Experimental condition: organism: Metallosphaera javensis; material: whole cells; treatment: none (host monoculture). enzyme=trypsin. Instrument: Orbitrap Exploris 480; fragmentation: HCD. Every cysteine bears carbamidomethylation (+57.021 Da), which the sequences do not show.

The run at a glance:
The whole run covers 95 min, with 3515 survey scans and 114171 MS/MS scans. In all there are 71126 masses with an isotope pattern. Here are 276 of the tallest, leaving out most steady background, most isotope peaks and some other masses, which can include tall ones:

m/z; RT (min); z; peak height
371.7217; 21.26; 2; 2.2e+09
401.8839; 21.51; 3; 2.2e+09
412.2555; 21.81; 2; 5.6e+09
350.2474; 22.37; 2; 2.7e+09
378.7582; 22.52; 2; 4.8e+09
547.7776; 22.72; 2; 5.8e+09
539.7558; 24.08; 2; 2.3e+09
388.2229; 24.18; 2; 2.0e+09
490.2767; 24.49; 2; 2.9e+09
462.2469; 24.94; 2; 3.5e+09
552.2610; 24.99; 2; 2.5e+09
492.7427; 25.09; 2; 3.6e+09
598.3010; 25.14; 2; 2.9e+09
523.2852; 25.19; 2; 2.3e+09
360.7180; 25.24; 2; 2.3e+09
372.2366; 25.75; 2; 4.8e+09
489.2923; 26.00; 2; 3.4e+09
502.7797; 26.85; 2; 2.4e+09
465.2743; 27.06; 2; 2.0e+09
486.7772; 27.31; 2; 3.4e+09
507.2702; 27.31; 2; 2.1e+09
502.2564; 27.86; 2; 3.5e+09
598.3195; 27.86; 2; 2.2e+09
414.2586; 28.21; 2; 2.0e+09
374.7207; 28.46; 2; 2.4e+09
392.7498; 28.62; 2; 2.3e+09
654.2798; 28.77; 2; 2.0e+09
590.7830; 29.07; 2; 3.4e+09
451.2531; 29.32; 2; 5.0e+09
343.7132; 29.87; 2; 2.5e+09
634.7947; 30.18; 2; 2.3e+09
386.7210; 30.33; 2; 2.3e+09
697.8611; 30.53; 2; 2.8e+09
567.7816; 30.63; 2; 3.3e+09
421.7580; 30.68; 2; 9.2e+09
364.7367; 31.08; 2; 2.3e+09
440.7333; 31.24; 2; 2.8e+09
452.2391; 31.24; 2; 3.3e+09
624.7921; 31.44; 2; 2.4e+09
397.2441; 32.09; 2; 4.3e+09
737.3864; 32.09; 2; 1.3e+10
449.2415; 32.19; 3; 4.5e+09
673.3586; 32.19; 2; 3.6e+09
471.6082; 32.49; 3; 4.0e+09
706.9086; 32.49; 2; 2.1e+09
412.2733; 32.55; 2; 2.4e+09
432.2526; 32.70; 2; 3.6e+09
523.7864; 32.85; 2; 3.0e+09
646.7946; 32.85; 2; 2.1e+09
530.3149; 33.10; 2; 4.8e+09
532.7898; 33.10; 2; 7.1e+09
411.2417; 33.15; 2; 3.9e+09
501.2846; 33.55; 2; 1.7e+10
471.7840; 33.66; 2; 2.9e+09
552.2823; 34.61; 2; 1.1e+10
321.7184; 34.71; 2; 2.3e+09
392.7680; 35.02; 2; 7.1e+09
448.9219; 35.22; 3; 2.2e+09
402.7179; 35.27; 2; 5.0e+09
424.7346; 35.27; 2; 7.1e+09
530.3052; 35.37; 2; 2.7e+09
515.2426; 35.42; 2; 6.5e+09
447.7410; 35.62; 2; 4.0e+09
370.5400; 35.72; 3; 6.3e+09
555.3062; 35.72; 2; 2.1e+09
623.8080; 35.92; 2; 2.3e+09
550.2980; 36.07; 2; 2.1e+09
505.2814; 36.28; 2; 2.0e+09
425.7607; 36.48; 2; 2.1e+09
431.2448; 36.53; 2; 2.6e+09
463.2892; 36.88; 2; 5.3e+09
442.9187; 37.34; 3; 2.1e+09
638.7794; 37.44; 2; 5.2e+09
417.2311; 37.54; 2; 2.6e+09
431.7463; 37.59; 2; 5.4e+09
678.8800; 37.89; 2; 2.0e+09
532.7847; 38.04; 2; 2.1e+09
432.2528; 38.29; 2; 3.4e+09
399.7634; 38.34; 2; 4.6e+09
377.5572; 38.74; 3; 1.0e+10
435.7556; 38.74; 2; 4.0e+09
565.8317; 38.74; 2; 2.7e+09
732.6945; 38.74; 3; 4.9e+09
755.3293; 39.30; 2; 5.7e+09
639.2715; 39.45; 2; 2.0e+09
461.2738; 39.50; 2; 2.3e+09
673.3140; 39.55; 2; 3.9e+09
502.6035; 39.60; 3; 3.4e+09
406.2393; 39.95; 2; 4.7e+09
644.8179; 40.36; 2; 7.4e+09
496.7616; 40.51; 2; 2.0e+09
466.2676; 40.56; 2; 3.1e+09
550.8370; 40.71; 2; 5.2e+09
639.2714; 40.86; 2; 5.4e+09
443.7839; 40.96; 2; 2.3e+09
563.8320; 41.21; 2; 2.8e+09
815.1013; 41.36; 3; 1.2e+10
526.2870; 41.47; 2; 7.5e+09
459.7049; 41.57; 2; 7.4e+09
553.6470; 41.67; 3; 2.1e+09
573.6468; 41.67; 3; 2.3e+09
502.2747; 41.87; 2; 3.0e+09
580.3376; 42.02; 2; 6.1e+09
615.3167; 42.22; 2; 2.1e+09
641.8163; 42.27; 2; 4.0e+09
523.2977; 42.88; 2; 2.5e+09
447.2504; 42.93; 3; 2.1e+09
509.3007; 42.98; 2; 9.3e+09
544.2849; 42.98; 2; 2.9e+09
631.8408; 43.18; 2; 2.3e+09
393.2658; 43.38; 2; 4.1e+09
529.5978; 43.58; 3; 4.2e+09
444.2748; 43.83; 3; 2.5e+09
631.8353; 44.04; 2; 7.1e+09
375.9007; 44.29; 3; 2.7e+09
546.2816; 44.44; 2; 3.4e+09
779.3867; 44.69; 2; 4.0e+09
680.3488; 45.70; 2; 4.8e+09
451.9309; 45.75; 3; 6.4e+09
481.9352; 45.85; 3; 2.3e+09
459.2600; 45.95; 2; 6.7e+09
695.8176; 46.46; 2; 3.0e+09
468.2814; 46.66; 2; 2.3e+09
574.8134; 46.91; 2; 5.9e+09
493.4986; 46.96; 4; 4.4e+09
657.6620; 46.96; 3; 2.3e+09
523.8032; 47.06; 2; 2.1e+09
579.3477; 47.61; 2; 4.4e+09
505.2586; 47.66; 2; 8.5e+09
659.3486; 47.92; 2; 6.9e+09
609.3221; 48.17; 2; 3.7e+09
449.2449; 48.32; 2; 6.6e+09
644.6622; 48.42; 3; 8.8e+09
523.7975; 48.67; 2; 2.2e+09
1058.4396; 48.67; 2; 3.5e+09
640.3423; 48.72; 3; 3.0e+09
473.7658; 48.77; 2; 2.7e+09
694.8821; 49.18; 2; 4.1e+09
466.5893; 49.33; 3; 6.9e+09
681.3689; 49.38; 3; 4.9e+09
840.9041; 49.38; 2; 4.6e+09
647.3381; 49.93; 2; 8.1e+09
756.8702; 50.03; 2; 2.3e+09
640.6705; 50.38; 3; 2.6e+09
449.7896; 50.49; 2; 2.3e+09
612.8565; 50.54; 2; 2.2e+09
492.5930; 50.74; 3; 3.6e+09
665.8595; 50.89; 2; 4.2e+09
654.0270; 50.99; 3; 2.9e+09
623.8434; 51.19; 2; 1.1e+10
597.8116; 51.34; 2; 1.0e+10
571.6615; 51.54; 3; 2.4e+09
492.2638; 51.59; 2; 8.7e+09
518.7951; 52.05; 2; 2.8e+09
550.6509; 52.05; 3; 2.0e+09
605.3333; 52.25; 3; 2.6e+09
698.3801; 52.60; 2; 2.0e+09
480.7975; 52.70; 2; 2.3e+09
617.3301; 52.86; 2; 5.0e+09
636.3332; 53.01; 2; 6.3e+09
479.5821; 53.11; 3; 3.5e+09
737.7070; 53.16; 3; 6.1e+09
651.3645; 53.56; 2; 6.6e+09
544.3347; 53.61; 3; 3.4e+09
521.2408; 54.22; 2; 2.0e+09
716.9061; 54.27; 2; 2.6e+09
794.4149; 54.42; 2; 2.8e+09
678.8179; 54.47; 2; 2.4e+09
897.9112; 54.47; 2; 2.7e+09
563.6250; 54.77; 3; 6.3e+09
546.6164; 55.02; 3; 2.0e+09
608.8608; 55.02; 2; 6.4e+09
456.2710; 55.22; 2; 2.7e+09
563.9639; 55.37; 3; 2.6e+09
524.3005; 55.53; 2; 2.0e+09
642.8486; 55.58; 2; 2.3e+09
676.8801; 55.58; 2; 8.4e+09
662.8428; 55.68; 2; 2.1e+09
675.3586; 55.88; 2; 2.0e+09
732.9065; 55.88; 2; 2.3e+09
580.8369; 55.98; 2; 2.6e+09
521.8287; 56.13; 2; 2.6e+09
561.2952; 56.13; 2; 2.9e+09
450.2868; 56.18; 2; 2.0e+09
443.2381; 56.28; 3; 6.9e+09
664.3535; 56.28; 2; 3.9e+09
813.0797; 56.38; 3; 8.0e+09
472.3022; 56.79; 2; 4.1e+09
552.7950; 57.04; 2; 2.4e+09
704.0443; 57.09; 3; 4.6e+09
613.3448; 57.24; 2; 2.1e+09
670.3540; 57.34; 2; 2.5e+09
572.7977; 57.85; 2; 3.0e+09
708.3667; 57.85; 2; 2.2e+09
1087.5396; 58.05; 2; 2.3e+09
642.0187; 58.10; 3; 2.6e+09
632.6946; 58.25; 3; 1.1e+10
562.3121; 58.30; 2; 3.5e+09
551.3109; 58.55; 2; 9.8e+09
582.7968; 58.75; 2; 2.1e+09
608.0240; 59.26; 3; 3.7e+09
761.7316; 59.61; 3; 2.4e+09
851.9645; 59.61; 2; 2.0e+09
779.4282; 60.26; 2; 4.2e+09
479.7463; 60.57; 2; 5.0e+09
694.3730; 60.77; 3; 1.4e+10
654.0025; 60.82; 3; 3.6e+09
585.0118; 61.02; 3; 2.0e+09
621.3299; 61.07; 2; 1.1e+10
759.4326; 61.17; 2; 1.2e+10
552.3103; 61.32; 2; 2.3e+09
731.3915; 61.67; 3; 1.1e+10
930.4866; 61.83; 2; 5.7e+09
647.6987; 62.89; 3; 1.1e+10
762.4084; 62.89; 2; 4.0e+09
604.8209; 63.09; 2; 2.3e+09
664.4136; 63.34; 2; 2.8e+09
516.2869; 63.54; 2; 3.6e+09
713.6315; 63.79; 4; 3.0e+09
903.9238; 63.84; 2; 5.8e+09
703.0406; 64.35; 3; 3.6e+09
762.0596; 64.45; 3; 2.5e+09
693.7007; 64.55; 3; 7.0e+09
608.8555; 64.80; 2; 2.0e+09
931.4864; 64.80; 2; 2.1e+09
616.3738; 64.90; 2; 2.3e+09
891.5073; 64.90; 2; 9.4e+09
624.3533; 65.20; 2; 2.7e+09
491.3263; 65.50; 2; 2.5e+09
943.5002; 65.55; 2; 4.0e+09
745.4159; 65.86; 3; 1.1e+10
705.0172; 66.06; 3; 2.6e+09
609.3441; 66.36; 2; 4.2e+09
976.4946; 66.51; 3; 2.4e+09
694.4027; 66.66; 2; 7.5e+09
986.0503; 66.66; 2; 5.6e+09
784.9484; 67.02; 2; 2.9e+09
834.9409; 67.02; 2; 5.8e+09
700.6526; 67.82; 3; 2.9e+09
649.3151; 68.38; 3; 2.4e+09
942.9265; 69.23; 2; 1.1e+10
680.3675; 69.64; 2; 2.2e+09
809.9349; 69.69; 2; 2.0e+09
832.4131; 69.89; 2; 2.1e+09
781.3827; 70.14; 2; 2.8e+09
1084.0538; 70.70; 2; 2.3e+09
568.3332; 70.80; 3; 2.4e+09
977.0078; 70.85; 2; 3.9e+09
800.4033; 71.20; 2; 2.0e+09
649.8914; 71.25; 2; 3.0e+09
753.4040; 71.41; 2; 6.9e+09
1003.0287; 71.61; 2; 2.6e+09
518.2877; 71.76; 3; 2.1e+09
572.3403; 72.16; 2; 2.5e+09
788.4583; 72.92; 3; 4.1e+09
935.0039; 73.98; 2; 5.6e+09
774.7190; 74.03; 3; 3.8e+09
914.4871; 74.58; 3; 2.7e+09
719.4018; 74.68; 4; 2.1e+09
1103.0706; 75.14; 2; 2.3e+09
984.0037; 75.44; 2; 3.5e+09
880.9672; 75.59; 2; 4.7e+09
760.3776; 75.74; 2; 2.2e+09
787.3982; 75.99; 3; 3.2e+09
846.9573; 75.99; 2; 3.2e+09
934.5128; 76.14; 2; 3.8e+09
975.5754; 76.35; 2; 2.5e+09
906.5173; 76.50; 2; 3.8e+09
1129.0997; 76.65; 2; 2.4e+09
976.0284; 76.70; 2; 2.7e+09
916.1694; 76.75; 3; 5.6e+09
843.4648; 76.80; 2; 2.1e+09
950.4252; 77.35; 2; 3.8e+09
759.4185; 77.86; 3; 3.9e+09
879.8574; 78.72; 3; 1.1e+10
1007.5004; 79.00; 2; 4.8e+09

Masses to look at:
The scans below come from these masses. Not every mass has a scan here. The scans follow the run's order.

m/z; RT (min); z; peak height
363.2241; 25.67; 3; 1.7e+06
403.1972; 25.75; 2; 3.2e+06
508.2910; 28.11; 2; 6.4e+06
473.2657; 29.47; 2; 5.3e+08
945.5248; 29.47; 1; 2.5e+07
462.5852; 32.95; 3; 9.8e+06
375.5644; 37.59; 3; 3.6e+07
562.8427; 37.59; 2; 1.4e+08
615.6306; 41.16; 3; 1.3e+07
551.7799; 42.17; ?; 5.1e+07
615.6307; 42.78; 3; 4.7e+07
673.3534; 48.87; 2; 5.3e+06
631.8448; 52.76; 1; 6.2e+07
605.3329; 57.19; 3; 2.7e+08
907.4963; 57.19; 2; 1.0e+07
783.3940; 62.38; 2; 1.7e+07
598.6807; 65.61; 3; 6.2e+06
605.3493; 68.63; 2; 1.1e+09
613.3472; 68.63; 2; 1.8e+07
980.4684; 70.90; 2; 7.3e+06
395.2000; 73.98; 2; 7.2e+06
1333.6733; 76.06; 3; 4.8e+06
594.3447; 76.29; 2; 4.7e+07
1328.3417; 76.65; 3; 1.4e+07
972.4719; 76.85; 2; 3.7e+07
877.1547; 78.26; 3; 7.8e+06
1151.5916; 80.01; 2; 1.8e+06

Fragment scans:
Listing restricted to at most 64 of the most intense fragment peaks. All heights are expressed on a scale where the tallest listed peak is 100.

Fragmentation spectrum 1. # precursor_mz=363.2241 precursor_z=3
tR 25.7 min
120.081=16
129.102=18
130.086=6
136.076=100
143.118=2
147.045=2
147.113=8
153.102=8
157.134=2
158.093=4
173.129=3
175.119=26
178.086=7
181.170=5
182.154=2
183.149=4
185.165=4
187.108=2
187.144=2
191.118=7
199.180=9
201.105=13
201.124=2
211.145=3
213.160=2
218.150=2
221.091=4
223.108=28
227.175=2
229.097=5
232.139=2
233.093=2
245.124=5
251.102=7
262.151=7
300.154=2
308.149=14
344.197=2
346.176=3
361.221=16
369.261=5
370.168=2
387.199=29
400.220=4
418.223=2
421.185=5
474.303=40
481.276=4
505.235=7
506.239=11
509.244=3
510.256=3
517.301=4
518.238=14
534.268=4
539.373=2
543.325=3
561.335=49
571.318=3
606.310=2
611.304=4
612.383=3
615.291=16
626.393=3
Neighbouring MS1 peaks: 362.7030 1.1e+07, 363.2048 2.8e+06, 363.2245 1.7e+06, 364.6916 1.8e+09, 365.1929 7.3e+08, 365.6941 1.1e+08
Hits:
1. RVLLGSVSTR - 85%
2. other - 15%
Fragment ions: y_1 175.119, y_6 606.310, b_3 369.261, b_5 539.373, b_6 626.393, y_1-NH3 158.093, y_3-NH3 346.176, b_2-NH3^2 120.081

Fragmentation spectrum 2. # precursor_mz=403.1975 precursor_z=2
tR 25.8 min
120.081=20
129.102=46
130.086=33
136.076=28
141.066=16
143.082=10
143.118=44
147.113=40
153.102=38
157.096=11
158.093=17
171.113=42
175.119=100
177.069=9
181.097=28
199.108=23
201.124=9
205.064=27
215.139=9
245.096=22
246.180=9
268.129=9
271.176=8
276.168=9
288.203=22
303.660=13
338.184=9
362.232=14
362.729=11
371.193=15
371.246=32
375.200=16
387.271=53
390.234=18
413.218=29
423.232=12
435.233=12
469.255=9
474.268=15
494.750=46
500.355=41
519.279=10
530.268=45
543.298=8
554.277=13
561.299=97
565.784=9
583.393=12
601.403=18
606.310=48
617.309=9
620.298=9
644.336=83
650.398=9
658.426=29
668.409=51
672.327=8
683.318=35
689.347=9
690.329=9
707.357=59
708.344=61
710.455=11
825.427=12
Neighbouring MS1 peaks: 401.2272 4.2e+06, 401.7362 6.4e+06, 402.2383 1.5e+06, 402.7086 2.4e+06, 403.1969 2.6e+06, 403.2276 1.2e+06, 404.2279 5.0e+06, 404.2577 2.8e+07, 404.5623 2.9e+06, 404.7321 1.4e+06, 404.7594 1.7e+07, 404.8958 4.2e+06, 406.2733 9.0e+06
Hits:
1. PM(ox)SVAER - 99%
Fragment ions: y_1 175.119, y_3 375.200, y_4 474.268, y_5 561.299, b_2 245.096, y_1-NH3 158.093, y_6-CH4SO 644.336, y_6-H2O 690.329, b_2-CH4SO 181.097, b_3-CH4SO 268.129

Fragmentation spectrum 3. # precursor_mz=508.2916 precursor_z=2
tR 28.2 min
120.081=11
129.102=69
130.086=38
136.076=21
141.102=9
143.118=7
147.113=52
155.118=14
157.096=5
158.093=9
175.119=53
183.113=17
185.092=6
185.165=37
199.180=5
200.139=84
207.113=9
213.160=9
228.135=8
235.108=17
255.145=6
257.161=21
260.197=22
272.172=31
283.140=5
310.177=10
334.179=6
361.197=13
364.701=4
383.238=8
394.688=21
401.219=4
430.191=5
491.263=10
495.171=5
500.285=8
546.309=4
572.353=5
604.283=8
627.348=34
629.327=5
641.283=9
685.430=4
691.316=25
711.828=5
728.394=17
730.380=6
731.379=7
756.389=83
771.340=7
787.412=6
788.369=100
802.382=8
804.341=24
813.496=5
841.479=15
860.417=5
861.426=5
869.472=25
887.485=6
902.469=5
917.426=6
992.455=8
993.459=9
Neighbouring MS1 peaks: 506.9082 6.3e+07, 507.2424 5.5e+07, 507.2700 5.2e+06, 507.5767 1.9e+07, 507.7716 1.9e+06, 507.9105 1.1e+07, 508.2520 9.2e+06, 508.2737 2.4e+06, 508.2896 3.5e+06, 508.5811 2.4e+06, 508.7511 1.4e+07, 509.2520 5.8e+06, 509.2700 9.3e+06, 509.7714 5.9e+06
Hits:
1. KQQLEEIK - 95%
Fragment ions: y_1 147.113, y_2 260.197, y_7 887.485, b_2 257.161, b_5 627.348, b_6 756.389, b_7 869.472, y_1-H2O 129.102, y_1-NH3 130.086, a_6 728.394, a_7 841.479

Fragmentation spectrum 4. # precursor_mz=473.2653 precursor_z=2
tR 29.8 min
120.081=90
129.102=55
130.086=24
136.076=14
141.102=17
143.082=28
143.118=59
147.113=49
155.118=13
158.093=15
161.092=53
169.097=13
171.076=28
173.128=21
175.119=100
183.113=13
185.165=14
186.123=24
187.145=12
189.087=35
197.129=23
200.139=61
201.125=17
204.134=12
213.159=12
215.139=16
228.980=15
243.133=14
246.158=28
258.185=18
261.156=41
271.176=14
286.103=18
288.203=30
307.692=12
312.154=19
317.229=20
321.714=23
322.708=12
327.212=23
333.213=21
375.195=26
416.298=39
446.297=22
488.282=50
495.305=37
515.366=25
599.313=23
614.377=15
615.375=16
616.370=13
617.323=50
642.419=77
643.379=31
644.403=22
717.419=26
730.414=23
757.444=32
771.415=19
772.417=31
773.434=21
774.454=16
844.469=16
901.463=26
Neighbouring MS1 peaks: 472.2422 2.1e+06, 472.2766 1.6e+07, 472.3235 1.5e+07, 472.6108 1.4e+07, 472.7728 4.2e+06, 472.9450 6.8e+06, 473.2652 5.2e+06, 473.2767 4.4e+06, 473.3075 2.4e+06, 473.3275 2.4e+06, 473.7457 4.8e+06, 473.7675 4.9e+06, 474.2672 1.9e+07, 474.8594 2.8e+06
Hits:
1. TSDPVLSVK - 95%
Fragment ions: y_1 147.113, y_3 333.213, y_4 446.297, y_6 642.419, y_6^2 321.714, y_7 757.444, y_8 844.469, b_2 189.087, y_1-H2O 129.102, y_1-NH3 130.086, y_4-NH3^2 215.139, b_2-H2O 171.076, b_3-H2O 286.103, a_2 161.092, internal DPV 312.154

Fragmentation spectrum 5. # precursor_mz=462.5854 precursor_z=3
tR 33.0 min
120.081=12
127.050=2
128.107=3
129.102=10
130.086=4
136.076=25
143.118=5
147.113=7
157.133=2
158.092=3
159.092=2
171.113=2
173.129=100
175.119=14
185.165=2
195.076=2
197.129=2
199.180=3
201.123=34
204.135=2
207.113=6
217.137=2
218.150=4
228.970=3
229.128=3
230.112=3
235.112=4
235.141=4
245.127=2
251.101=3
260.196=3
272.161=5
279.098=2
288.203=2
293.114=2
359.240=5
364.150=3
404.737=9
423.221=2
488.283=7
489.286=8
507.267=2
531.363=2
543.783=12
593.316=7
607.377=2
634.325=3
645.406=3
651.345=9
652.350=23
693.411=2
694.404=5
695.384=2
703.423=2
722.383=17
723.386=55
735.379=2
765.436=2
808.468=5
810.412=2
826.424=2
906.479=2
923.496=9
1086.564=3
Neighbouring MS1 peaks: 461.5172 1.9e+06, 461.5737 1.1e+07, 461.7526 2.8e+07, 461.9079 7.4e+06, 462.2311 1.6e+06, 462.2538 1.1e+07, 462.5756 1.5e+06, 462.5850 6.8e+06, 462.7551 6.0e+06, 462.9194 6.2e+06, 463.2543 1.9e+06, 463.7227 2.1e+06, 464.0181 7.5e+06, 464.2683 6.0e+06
Hits:
1. SLVYDYNTK(me)IR - 90%
Fragment ions: y_1 175.119, y_2 288.203, y_4 531.363, y_5 645.406, y_6 808.468, y_6^2 404.737, y_7 923.496, y_8 1086.564, y_8^2 543.783, y_9^2 593.316, b_2 201.123, y_1-NH3 158.092, a_2 173.129, internal YD-CO 251.101, internal YD 279.098, Y immonium 136.076

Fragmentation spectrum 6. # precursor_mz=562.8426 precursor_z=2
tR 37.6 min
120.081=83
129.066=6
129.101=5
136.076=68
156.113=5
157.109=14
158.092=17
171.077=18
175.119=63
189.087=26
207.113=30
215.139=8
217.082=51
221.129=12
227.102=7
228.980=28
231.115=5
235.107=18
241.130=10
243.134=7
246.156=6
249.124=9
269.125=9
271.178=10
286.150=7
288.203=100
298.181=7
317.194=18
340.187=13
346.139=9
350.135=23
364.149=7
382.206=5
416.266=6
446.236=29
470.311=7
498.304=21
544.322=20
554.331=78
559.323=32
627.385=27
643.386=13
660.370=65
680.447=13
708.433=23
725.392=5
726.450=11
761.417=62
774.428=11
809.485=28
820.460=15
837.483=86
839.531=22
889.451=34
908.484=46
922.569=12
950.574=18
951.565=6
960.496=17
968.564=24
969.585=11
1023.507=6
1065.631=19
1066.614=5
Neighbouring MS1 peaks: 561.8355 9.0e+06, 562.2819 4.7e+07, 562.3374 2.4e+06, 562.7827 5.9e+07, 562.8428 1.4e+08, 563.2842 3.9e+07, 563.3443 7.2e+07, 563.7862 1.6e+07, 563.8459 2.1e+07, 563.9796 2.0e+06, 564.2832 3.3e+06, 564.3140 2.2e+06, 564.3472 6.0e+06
Hits:
1. RELVELPLR - 90%
2. RELVEPLLR - 10%
Fragment ions, assuming the first: y_1 175.119, y_2 288.203, y_5 627.385, y_6 726.450, y_7 839.531, y_8 968.564, b_2 286.150, b_4 498.304, b_7 837.483, b_8 950.574, y_1-H2O 157.109, y_1-NH3 158.092, y_2-NH3 271.178, y_6-H2O 708.433, y_8-NH3 951.565, b_2-NH3 269.125, b_3-NH3 382.206, b_7-NH3 820.460, a_4 470.311, a_7 809.485, a_8 922.569, precursor-NH3^2 554.331, internal ELP 340.187

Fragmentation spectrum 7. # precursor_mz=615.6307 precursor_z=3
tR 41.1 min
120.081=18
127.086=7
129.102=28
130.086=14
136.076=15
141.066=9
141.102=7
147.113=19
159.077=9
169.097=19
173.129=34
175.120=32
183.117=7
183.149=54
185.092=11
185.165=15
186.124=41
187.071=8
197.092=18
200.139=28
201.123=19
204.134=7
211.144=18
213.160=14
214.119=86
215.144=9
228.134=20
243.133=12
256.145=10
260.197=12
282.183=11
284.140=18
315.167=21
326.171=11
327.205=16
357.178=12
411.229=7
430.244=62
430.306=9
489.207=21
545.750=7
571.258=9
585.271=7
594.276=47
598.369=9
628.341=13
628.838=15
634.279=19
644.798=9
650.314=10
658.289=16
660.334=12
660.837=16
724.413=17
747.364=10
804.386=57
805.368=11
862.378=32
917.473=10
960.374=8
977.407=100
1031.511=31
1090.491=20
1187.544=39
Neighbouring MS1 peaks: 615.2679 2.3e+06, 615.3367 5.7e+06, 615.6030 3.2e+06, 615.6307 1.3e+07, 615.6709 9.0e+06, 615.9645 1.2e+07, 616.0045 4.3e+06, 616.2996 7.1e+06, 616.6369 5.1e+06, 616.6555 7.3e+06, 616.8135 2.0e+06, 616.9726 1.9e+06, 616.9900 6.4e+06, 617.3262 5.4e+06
Hits:
1. VNLETTPIDGFSGHSDR - 99%
Fragment ions: y_1 175.120, y_5 571.258, y_6 658.289, y_8 862.378, y_9 977.407, y_9^2 489.207, y_10 1090.491, y_10^2 545.750, y_11 1187.544, y_11^2 594.276, y_12^2 644.798, b_2 214.119, b_3 327.205, y_9-NH3 960.374, y_11-H2O^2 585.271, b_2-NH3 197.092, a_2 186.124, internal PI-CO 183.149, internal NL-CO 200.139, internal PI 211.144, internal NL 228.134, internal LE 243.133, internal PID 326.171, internal NLE 357.178, F immonium 120.081

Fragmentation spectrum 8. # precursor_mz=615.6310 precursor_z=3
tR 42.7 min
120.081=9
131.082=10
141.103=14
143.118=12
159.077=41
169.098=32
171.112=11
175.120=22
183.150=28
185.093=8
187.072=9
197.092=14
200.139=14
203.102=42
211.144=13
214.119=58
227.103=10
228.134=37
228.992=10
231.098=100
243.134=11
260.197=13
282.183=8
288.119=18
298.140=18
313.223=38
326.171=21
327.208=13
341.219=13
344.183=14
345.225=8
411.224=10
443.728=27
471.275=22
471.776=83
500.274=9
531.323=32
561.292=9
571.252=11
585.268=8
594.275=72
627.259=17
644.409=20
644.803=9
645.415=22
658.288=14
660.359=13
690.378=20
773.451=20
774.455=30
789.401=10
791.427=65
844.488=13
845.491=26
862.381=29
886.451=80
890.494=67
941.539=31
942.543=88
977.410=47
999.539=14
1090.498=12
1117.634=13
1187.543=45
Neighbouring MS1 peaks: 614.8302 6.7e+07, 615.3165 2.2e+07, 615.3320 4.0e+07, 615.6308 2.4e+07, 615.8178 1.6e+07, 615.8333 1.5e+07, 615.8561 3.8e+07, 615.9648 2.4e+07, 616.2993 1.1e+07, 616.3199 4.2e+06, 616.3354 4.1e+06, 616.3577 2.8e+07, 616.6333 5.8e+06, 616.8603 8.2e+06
The same precursor as scan 7, but 2 min later. Recurring here: scan 7's y_5, y_6, y_8, y_9, y_10, y_11, y_11^2 and y_12^2.
Hits:
1. VNLETTPIDGFSGHSDR - 99%
Fragment ions: y_1 175.120, y_5 571.252, y_6 658.288, y_8 862.381, y_9 977.410, y_10 1090.498, y_11 1187.543, y_11^2 594.275, y_12^2 644.803, b_2 214.119, b_3 327.208, y_11-H2O^2 585.268, b_2-NH3 197.092, internal PID 326.171, internal LET 344.183, F immonium 120.081
Looks chimeric with: TGEPAEISVLGR, 2+, precursor 614.83. Ions: b_2 159.077, b_3 288.119, y_3 345.225, y_5 531.323, y_6 644.409, y_7 773.451, y_8 844.488, y_9 941.539

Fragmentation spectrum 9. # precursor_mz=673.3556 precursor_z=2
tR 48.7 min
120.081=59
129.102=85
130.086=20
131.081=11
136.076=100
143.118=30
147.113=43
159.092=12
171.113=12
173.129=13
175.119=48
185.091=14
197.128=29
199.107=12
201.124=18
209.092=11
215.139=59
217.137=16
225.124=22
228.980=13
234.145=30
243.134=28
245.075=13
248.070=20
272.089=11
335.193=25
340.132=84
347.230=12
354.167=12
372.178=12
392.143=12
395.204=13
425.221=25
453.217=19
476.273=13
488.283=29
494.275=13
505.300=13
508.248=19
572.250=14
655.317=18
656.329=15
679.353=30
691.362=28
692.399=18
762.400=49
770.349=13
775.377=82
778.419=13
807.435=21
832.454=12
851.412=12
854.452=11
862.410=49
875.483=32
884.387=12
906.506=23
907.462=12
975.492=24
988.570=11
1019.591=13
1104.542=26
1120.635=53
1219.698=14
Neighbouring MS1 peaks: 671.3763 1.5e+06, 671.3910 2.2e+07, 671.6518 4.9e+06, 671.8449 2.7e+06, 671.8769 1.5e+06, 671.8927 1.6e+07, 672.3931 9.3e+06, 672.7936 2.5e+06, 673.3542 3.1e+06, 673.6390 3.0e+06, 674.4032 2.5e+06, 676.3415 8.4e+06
Hits:
1. EPMLLAGEGITSK - 99%
Fragment ions: y_1 147.113, y_2 234.145, y_3 335.193, y_5 505.300, y_7 691.362, y_8 762.400, y_9 875.483, y_10 988.570, y_1-H2O 129.102, y_1-NH3 130.086, b_2-H2O 209.092, b_3-H2O 340.132, b_4-H2O 453.217, a_2 199.107

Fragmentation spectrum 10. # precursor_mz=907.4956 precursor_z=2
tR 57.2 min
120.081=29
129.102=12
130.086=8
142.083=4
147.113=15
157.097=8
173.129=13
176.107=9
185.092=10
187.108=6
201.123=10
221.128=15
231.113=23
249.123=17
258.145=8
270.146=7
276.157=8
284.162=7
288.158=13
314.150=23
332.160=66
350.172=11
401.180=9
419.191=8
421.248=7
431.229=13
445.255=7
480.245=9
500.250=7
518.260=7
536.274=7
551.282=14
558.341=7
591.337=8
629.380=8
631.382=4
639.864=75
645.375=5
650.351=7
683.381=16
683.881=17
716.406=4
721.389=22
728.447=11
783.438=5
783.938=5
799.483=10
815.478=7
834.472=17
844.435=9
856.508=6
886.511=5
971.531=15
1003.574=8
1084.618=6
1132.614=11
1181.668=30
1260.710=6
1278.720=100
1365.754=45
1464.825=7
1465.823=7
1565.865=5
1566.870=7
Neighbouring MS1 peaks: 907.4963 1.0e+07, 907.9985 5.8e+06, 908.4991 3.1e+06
Hits:
1. FTTVSPPLHIAVAGFEK - 99%
Fragment ions: y_1 147.113, y_2 276.157, y_4 480.245, y_5 551.282, y_6 650.351, y_7 721.389, y_8 834.472, y_9 971.531, y_10 1084.618, y_11 1181.668, y_11^2 591.337, y_12 1278.720, y_12^2 639.864, y_13 1365.754, y_13^2 683.381, y_14 1464.825, y_15 1565.865, y_15^2 783.438, b_2 249.123, b_3 350.172, b_5 536.274, y_1-H2O 129.102, y_1-NH3 130.086, y_2-H2O 258.145, y_12-H2O 1260.710, b_2-H2O 231.113, b_3-H2O 332.160, b_4-H2O 431.229, b_5-H2O 518.260, a_2 221.128, internal SP-CO 157.097, internal TV-CO 173.129, internal SP 185.092, internal VS 187.108, internal TV 201.123, internal TVS-H2O 270.146, internal VSP 284.162, internal TVS 288.158, internal PPLH 445.255, internal PPLHI 558.341, internal PPLHIA 629.380, F immonium 120.081, y_13^2 13C 683.881, y_15^2 13C 783.938, y_14 13C 1465.823, y_15 13C 1566.870

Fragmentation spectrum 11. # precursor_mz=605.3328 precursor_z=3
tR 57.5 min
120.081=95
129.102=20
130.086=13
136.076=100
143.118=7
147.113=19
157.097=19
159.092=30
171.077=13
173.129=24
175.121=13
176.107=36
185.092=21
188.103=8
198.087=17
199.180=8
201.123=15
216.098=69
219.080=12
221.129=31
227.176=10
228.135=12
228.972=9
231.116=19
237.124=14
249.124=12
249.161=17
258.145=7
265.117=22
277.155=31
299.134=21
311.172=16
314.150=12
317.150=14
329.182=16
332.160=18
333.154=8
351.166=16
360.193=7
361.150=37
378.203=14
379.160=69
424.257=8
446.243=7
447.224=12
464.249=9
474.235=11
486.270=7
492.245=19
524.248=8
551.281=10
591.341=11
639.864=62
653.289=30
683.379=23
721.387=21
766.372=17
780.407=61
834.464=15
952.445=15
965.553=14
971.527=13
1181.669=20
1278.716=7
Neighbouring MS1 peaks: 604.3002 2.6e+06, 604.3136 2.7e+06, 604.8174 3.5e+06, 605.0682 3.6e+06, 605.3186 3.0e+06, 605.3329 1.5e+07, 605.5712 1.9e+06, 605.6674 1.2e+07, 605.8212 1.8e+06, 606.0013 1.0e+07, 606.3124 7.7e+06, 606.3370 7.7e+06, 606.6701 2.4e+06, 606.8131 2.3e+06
The same neutral mass as scan 10, at another charge and at about the same time. Shared peaks include that scan's y_7, y_8, y_9, y_11, y_11^2, y_12, y_12^2 and y_13^2.
Hits:
1. FTTVSPPLHIAVAGFEK - 99%
Fragment ions: y_1 147.113, y_5 551.281, y_7 721.387, y_8 834.464, y_9 971.527, y_9^2 486.270, y_11 1181.669, y_11^2 591.341, y_12 1278.716, y_12^2 639.864, y_13^2 683.379, b_2 249.124, y_1-H2O 129.102, y_1-NH3 130.086, y_2-H2O 258.145, b_2-H2O 231.116, b_3-H2O 332.160, a_2 221.129, internal VAG 228.135, F immonium 120.081

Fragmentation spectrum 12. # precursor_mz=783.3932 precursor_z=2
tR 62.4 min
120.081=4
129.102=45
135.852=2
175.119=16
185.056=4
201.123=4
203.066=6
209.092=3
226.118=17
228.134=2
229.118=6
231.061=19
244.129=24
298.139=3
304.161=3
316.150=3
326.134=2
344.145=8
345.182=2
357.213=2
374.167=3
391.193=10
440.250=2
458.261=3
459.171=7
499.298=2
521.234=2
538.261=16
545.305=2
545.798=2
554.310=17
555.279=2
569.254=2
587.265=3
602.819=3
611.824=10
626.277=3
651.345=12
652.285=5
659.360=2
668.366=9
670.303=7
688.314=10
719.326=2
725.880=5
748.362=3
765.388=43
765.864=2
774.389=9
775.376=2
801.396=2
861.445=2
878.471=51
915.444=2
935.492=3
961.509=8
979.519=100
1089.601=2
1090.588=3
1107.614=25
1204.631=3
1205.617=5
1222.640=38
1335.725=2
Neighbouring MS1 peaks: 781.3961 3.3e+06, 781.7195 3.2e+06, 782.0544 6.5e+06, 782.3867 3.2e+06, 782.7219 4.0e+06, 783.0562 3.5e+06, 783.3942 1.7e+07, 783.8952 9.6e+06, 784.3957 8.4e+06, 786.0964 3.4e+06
Hits:
1. DDIDKTINLFSER - 99%
Fragment ions: y_1 175.119, y_2 304.161, y_3 391.193, y_4 538.261, y_5 651.345, y_6 765.388, y_7 878.471, y_8 979.519, y_9 1107.614, y_9^2 554.310, y_10 1222.640, y_10^2 611.824, y_11 1335.725, y_11^2 668.366, y_12^2 725.880, b_2 231.061, b_3 344.145, b_4 459.171, b_5 587.265, b_6 688.314, b_7 801.396, b_8 915.444, y_3-NH3 374.167, y_4-NH3 521.234, y_6-NH3 748.362, y_7-NH3 861.445, y_8-H2O 961.509, y_9-H2O 1089.601, y_9-NH3 1090.588, y_9-H2O^2 545.305, y_9-NH3^2 545.798, y_10-H2O 1204.631, y_10-NH3 1205.617, y_10-H2O^2 602.819, y_11-H2O^2 659.360, b_3-H2O 326.134, b_5-H2O 569.254, b_6-H2O 670.303, a_2 203.066, a_3 316.150, precursor-H2O^2 774.389, internal DI-CO 201.123, internal IN 228.134, internal DI 229.118, internal DK 244.129, internal IDK 357.213, internal IDKT 458.261, F immonium 120.081

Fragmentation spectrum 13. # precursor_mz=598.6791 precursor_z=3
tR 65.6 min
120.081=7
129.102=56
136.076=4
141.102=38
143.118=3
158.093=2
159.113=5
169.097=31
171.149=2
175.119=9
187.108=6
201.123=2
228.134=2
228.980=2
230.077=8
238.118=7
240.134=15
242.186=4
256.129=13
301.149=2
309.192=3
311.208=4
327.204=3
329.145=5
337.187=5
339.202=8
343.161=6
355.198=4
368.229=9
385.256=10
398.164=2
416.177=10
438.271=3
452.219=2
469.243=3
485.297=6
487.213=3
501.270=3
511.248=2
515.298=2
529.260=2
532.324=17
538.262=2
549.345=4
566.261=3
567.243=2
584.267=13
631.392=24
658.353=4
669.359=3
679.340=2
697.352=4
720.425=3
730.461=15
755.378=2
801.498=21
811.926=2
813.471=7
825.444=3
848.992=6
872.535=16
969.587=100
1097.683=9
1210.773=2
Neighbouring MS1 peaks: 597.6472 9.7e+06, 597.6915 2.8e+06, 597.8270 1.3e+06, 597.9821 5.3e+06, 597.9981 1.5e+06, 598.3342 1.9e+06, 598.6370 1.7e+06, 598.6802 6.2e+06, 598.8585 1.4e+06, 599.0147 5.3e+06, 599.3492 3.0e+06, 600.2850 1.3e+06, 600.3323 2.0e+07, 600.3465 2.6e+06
Hits:
1. PASVNDLKPAAVVFPLR - 99%
Fragment ions: y_1 175.119, y_3 385.256, y_4 532.324, y_5 631.392, y_6 730.461, y_7 801.498, y_8 872.535, y_9 969.587, y_9^2 485.297, y_10 1097.683, y_10^2 549.345, y_11 1210.773, y_13^2 720.425, y_15^2 813.471, y_16^2 848.992, b_2 169.097, b_3 256.129, b_4 355.198, b_5 469.243, b_6 584.267, b_7 697.352, b_8 825.444, y_1-NH3 158.093, y_3-NH3 368.229, y_4-NH3 515.298, b_3-H2O 238.118, b_4-H2O 337.187, b_5-NH3 452.219, b_6-H2O 566.261, b_6-NH3 567.243, b_7-H2O 679.340, a_2 141.102, a_3 228.134, a_4 327.204, a_7 669.359, internal SV-CO 159.113, internal SV 187.108, internal ND 230.077, internal PAA 240.134, internal LK 242.186, internal SVN 301.149, internal VND 329.145, internal PAAV 339.202, internal NDL 343.161, internal SVND 416.177, internal PAAVV 438.271, F immonium 120.081

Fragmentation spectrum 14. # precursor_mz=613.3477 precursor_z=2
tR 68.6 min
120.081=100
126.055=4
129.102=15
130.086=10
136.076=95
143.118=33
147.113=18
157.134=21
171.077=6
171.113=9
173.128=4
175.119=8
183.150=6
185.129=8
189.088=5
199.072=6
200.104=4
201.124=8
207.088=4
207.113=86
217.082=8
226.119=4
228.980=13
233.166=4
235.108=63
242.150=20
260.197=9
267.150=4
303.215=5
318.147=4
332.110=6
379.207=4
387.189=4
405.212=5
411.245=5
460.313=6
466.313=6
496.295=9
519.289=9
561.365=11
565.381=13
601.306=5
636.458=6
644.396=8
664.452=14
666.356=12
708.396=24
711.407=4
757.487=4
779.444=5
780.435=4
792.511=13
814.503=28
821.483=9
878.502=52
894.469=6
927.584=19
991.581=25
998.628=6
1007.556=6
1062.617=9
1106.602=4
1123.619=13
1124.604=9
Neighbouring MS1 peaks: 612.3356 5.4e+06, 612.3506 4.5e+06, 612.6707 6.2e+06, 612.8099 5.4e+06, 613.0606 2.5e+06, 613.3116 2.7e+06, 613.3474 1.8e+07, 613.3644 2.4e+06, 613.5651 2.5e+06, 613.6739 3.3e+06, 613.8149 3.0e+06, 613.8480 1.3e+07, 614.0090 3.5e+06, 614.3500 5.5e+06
Hits:
1. YALGIM(ox)TSLLK - 99%
Fragment ions: y_1 147.113, y_2 260.197, y_4 460.313, y_5 561.365, y_6 708.396, y_7 821.483, y_7^2 411.245, y_8 878.502, y_9 991.581, y_9^2 496.295, y_10 1062.617, b_2 235.108, b_4 405.212, y_1-H2O 129.102, y_1-NH3 130.086, y_6-CH4SO 644.396, y_7-CH4SO 757.487, y_8-CH4SO 814.503, y_9-CH4SO 927.584, y_10-CH4SO 998.628, a_2 207.113, internal LG-CO 143.118, internal AL-CO 157.134, internal TS-H2O 171.077, internal LG 171.113, internal SL-CO 173.128, internal AL 185.129, internal TS 189.088, internal SL 201.124, internal ALG 242.150, internal GIM(ox) 318.147, Y immonium 136.076

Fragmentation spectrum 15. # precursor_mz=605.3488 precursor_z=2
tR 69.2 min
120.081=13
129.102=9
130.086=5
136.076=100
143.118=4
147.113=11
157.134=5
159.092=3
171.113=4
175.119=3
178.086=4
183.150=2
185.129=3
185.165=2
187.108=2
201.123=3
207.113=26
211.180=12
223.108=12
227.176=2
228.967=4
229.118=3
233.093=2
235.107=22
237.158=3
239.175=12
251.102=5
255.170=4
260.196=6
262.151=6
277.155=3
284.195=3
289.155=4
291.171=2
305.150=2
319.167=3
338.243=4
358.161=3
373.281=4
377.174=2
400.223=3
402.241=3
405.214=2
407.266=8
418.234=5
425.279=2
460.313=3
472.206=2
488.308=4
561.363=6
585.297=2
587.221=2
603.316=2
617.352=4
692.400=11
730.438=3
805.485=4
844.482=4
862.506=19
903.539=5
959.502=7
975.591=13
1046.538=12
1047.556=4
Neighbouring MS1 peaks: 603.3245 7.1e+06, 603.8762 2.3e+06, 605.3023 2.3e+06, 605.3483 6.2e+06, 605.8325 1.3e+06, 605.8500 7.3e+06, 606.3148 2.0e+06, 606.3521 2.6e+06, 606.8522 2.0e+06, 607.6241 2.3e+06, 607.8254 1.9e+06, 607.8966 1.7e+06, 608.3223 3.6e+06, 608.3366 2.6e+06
Against scan 14, this peptide measures about 16.00 Da lighter. Shared peaks include scan 14's b_2, b_4, y_1, y_2, y_4 and y_5. Moved by the same mass: that scan's y_6 to 692.400, y_7 to 805.485, y_8 to 862.506, y_9 to 975.591.
Hits:
1. YALGIMTSLLK - 99%
Fragment ions: y_1 147.113, y_2 260.196, y_3 373.281, y_4 460.313, y_5 561.363, y_6 692.400, y_7 805.485, y_8 862.506, y_9 975.591, b_2 235.107, b_4 405.214, y_1-H2O 129.102, y_1-NH3 130.086, a_2 207.113, internal LG-CO 143.118, internal AL-CO 157.134, internal LG 171.113, internal AL 185.129, internal SL 201.123, internal LL 227.176, internal LGI 284.195, Y immonium 136.076

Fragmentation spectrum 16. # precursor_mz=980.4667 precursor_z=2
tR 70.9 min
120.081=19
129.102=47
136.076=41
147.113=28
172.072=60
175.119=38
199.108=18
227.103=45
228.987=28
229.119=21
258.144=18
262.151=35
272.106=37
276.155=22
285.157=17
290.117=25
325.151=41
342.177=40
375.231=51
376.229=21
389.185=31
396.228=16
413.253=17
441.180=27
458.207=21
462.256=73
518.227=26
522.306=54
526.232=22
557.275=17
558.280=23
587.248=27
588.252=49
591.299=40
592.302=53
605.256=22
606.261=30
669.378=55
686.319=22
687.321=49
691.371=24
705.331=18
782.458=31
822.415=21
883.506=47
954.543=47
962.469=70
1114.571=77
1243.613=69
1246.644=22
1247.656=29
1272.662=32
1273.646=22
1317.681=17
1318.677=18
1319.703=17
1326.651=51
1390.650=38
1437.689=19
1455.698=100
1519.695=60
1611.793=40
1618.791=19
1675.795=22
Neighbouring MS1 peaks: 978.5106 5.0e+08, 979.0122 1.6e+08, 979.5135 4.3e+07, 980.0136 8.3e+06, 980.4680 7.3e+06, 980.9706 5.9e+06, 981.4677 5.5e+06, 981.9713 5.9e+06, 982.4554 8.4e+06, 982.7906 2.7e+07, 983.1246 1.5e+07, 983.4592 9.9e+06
Hits:
1. GNIGVEM(ox)ECATLFFLSR - 99%
Fragment ions: y_1 175.119, y_2 262.151, y_3 375.231, y_4 522.306, y_5 669.378, y_6 782.458, y_7 883.506, y_8 954.543, y_9 1114.571, y_10 1243.613, y_11 1390.650, y_12 1519.695, y_14 1675.795, b_2 172.072, b_3 285.157, b_4 342.177, y_11-CH4SO 1326.651, y_11-NH3^2 687.321, y_12-CH4SO 1455.698, y_14-CH4SO 1611.793, b_4-NH3 325.151, F immonium 120.081

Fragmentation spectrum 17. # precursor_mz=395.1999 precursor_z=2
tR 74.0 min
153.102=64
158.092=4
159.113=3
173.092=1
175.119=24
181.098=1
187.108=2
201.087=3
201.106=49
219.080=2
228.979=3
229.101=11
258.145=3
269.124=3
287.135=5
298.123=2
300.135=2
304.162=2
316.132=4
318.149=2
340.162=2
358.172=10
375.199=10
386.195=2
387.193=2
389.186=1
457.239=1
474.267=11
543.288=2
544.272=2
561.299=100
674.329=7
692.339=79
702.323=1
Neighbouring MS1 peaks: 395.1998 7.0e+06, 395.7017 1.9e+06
Relative to scan 2, the neutral mass is about 16.00 Da lighter. The peaks in common include that scan's y_1, y_3, y_4 and y_5. Shifted by that mass: that scan's b_2 to 229.101.
Hits:
1. PMSVAER - 99%
Fragment ions: y_1 175.119, y_2 304.162, y_3 375.199, y_4 474.267, y_5 561.299, y_6 692.339, b_2 229.101, b_3 316.132, y_1-NH3 158.092, y_2-NH3 287.135, y_3-NH3 358.172, y_4-NH3 457.239, y_5-H2O 543.288, y_5-NH3 544.272, y_6-H2O 674.329, b_3-H2O 298.123, a_2 201.106, precursor-H2O^2 386.195, internal SV-CO 159.113, internal AE-CO 173.092, internal SV 187.108, internal AE 201.087, internal MS 219.080, internal SVA 258.145, internal MSV-H2O 300.135, internal MSV 318.149, internal MSVA 389.186

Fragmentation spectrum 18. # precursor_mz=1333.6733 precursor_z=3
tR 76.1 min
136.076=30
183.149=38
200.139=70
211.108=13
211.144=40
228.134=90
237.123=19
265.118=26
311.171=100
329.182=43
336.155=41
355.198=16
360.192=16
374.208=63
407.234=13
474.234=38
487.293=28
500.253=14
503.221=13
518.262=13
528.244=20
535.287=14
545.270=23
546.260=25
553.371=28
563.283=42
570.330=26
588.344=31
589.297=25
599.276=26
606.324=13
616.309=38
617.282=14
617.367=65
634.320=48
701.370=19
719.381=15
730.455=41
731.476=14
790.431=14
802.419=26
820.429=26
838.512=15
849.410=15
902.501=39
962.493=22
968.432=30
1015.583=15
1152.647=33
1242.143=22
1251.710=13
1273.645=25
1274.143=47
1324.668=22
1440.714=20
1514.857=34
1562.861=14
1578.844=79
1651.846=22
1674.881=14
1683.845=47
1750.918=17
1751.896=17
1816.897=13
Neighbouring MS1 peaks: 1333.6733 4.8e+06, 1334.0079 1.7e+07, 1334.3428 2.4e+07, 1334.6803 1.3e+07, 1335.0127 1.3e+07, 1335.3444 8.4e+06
Hits:
1. NLTYAAPIFLTM(ox)TPVENNIEGDPTEVHIGDIPIM(ox)LK - 90%
Fragment ions: y_3 407.234, y_5 617.367, y_6 730.455, y_8 902.501, y_9 1015.583, y_10 1152.647, y_11 1251.710, y_14 1578.844, y_16 1750.918, y_23^2 1273.645, b_2 228.134, b_3 329.182, b_5 563.283, b_6 634.320, y_5-CH4SO 553.371, y_14-CH4SO 1514.857, b_2-NH3 211.108, b_3-H2O 311.171, b_4-H2O 474.234, b_5-H2O 545.270, b_5-NH3 546.260, b_6-H2O 616.309, a_2 200.139, a_5 535.287, a_6 606.324, internal PI-CO 183.149, internal PI 211.144, internal TY-CO 237.123, internal TY 265.118, internal TYA 336.155, internal PIFLTM(ox) 719.381, Y immonium 136.076, y_23^2 13C 1274.143

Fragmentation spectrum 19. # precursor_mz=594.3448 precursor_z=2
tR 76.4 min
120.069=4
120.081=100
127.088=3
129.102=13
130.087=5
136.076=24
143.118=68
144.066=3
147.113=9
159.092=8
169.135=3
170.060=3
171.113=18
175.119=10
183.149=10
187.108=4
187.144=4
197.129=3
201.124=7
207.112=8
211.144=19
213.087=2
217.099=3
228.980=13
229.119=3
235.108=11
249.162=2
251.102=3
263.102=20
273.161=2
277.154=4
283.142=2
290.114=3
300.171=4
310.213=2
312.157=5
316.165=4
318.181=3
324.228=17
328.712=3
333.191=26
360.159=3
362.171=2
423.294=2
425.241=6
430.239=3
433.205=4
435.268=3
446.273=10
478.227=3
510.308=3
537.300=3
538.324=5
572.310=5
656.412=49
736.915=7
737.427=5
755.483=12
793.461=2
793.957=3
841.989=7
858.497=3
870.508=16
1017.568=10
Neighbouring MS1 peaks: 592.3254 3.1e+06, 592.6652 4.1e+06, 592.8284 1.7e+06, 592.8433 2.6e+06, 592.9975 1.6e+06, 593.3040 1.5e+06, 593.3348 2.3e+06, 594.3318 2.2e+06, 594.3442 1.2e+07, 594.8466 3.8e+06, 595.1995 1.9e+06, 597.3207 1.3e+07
Hits:
1. GLFDVPLIWK - 99%
Fragment ions: y_1 147.113, y_2 333.191, y_3 446.273, y_5 656.412, y_5^2 328.712, y_6 755.483, y_7 870.508, y_8 1017.568, b_2 171.113, b_3 318.181, b_4 433.205, y_1-H2O 129.102, y_1-NH3 130.087, y_2-NH3 316.165, b_3-H2O 300.171, a_2 143.118, internal VP-CO 169.135, internal PL-CO 183.149, internal VP 197.129, internal PL 211.144, internal FD-CO 235.108, internal FD 263.102, internal VPL 310.213, internal DVP 312.157, internal PLI 324.228, internal FDV 362.171, internal VPLI 423.294, internal DVPL 425.241, internal PLIW 510.308, F immonium 120.081, W immonium 159.092

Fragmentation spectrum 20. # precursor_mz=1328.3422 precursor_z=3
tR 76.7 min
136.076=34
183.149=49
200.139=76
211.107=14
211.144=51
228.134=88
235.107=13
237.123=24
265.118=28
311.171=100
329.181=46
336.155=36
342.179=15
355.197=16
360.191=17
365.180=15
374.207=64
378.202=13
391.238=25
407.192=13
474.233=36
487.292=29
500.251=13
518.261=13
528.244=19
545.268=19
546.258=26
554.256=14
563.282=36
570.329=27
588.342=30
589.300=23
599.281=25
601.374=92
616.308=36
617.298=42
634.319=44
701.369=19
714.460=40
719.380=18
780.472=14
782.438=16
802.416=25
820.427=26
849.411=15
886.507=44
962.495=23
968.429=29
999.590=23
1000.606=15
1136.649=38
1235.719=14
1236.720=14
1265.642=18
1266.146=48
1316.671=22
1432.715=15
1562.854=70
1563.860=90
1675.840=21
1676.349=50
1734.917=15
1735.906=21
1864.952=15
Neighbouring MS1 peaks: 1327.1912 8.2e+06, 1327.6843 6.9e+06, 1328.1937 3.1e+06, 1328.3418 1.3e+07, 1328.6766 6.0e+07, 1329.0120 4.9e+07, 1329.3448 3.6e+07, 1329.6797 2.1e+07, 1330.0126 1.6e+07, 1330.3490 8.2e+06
Against scan 18, this peptide measures about 15.99 Da lighter. Recurring here: scan 18's b_2, b_3, b_5 and b_6. Shifted by that mass: that scan's y_3 to 391.238, y_5 to 601.374, y_6 to 714.460, y_8 to 886.507, y_9 to 999.590.
Hits:
1. NLTYAAPIFLTM(ox)TPVENNIEGDPTEVHIGDIPIMLK - 90%
Fragment ions: y_3 391.238, y_5 601.374, y_6 714.460, y_8 886.507, y_9 999.590, y_10 1136.649, y_11 1235.719, y_14 1562.854, y_16 1734.917, y_23^2 1265.642, b_2 228.134, b_3 329.181, b_5 563.282, b_6 634.319, y_3-NH3 374.207, y_4-NH3 487.292, b_2-NH3 211.107, b_3-H2O 311.171, b_4-H2O 474.233, b_5-H2O 545.268, b_5-NH3 546.258, b_6-H2O 616.308, b_6-NH3 617.298, a_2 200.139, internal PI-CO 183.149, internal PI 211.144, internal YA 235.107, internal TY-CO 237.123, internal TY 265.118, internal TYA 336.155, internal NNI 342.179, internal LTY-H2O 360.191, internal LTY 378.202, internal TYAA 407.192, internal PVENN 554.256, internal PIFLTM(ox) 719.380, Y immonium 136.076, y_11 13C 1236.720, y_23^2 13C 1266.146, y_14 13C 1563.860, y_16 13C 1735.906

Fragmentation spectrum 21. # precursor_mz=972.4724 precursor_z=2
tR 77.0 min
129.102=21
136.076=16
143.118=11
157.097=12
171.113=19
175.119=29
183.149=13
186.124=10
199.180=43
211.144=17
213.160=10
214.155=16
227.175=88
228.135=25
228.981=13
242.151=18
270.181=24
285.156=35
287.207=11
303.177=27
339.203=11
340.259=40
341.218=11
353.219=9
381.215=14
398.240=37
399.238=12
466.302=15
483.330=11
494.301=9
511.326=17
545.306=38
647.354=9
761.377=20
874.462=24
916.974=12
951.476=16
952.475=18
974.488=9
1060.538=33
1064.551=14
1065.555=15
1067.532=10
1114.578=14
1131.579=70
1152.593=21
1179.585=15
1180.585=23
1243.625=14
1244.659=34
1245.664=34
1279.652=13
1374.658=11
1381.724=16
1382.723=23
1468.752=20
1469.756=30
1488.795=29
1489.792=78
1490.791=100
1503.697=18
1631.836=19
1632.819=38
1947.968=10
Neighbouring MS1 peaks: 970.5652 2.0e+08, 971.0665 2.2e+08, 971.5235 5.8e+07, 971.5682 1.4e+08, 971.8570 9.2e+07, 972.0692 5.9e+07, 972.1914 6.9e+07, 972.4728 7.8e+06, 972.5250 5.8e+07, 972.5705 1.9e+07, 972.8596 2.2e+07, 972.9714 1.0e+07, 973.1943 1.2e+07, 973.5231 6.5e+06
Against scan 16, the neutral mass is about 15.99 Da lighter. The peaks in common include that scan's b_3, y_1, y_9 and y_10. Moved by the same mass: that scan's y_11 to 1374.658, y_12 to 1503.697.
Hits:
1. GNIGVEMECATLFFLSR - 90%
Fragment ions: y_1 175.119, y_9 1114.578, y_10 1243.625, y_11 1374.658, y_12 1503.697, b_3 285.156
Looks chimeric with: LGVQLVGLSVDSIYSHIAWLTDIEQR, 3+, precursor 971.52. Ions: b_2 171.113, b_3 270.181, y_2 303.177, b_4 398.240, b_5 511.326, y_4 545.306, y_6 761.377, y_7 874.462, y_8 1060.538, y_9 1131.579, y_10 1244.659, y_11 1381.724, y_12 1468.752

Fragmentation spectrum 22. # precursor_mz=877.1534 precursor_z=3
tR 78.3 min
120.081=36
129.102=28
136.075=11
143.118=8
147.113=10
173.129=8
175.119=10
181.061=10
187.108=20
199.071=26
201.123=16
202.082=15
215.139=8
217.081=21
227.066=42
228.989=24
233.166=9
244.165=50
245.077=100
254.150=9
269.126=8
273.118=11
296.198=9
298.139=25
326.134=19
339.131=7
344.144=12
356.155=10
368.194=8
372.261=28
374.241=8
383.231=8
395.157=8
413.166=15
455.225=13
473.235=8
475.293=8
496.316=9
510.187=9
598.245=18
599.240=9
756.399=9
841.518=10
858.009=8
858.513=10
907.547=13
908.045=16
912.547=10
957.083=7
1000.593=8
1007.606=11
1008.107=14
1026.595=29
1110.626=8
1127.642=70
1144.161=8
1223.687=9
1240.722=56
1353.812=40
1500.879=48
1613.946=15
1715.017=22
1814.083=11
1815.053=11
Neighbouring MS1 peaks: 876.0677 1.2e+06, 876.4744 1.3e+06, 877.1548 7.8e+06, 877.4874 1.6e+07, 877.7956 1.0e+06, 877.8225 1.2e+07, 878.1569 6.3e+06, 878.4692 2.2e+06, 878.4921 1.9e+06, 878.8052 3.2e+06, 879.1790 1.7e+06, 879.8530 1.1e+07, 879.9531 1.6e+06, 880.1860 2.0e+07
Hits:
1. ENVSDATVVTLFLLTNANELLKPK - 99%
Fragment ions: y_1 147.113, y_2 244.165, y_3 372.261, y_7 841.518, y_8 912.547, y_9 1026.595, y_10 1127.642, y_11 1240.722, y_12 1353.812, y_13 1500.879, y_14 1613.946, y_15 1715.017, y_15^2 858.009, y_16 1814.083, y_16^2 907.547, y_17^2 957.083, y_18^2 1007.606, y_21^2 1144.161, y_1-H2O 129.102, y_10-NH3 1110.626, y_11-NH3 1223.687, b_2-NH3 227.066, b_3-NH3 326.134, b_4-NH3 413.166, b_6-H2O 598.245, b_6-NH3 599.240, internal TV-CO 173.129, internal VS 187.108, internal TV 201.123, internal TL 215.139, internal LFL 374.241, internal TLFL 475.293, F immonium 120.081, y_15^2 13C 858.513, y_16^2 13C 908.045, y_18^2 13C 1008.107

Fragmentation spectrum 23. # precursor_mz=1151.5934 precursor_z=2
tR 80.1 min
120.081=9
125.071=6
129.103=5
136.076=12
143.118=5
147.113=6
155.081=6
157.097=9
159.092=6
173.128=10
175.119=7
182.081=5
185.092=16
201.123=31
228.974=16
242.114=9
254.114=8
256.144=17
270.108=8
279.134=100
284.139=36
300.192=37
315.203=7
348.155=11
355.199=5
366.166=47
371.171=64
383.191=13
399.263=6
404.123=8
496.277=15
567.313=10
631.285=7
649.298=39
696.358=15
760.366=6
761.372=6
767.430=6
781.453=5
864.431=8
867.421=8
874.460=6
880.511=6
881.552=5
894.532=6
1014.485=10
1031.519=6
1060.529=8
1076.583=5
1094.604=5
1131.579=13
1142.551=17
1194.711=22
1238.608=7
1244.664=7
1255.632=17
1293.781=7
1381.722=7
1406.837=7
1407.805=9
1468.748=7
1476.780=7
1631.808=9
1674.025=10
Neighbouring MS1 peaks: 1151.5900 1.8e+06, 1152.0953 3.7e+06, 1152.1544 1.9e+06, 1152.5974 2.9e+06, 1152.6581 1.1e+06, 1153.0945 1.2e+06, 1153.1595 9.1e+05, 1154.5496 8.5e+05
Hits:
1. TVVVPGDLIAEGNFQIPWSPY - 99%
Fragment ions: y_1 182.081, y_2 279.134, y_3 366.166, y_5 649.298, b_2 201.123, b_3 300.192, b_4 399.263, b_9 894.532, b_11 1094.604, y_3-H2O 348.155, y_5-H2O 631.285, a_2 173.128, internal PG 155.081, internal SP-CO 157.097, internal SP 185.092, internal PW-CO 256.144, internal PGD 270.108, internal PW 284.139, internal PWS 371.171, internal PGDL 383.191, internal PGDLI 496.277, internal PGDLIA 567.313, F immonium 120.081, Y immonium 136.076, W immonium 159.092

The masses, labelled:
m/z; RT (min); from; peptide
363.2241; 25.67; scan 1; RVLLGSVSTR
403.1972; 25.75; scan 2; PM(ox)SVAER
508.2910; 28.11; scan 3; KQQLEEIK
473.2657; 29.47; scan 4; TSDPVLSVK
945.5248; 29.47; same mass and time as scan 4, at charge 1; TSDPVLSVK
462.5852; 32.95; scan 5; SLVYDYNTK(me)IR
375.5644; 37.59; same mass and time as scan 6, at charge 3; RELVELPLR
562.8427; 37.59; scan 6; RELVELPLR
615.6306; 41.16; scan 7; VNLETTPIDGFSGHSDR
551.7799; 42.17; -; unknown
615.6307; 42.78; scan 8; VNLETTPIDGFSGHSDR
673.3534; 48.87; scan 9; EPMLLAGEGITSK
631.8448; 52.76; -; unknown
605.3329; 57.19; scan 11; FTTVSPPLHIAVAGFEK
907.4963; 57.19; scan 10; FTTVSPPLHIAVAGFEK
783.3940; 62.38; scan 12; DDIDKTINLFSER
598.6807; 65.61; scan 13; PASVNDLKPAAVVFPLR
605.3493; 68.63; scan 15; YALGIMTSLLK
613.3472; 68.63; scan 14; YALGIM(ox)TSLLK
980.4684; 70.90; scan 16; GNIGVEM(ox)ECATLFFLSR
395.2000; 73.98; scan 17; PMSVAER
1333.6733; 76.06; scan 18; NLTYAAPIFLTM(ox)TPVENNIEGDPTEVHIGDIPIM(ox)LK
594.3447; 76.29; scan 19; GLFDVPLIWK
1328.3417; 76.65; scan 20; NLTYAAPIFLTM(ox)TPVENNIEGDPTEVHIGDIPIMLK
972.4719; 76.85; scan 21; GNIGVEMECATLFFLSR
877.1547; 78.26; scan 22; ENVSDATVVTLFLLTNANELLKPK
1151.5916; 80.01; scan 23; TVVVPGDLIAEGNFQIPWSPY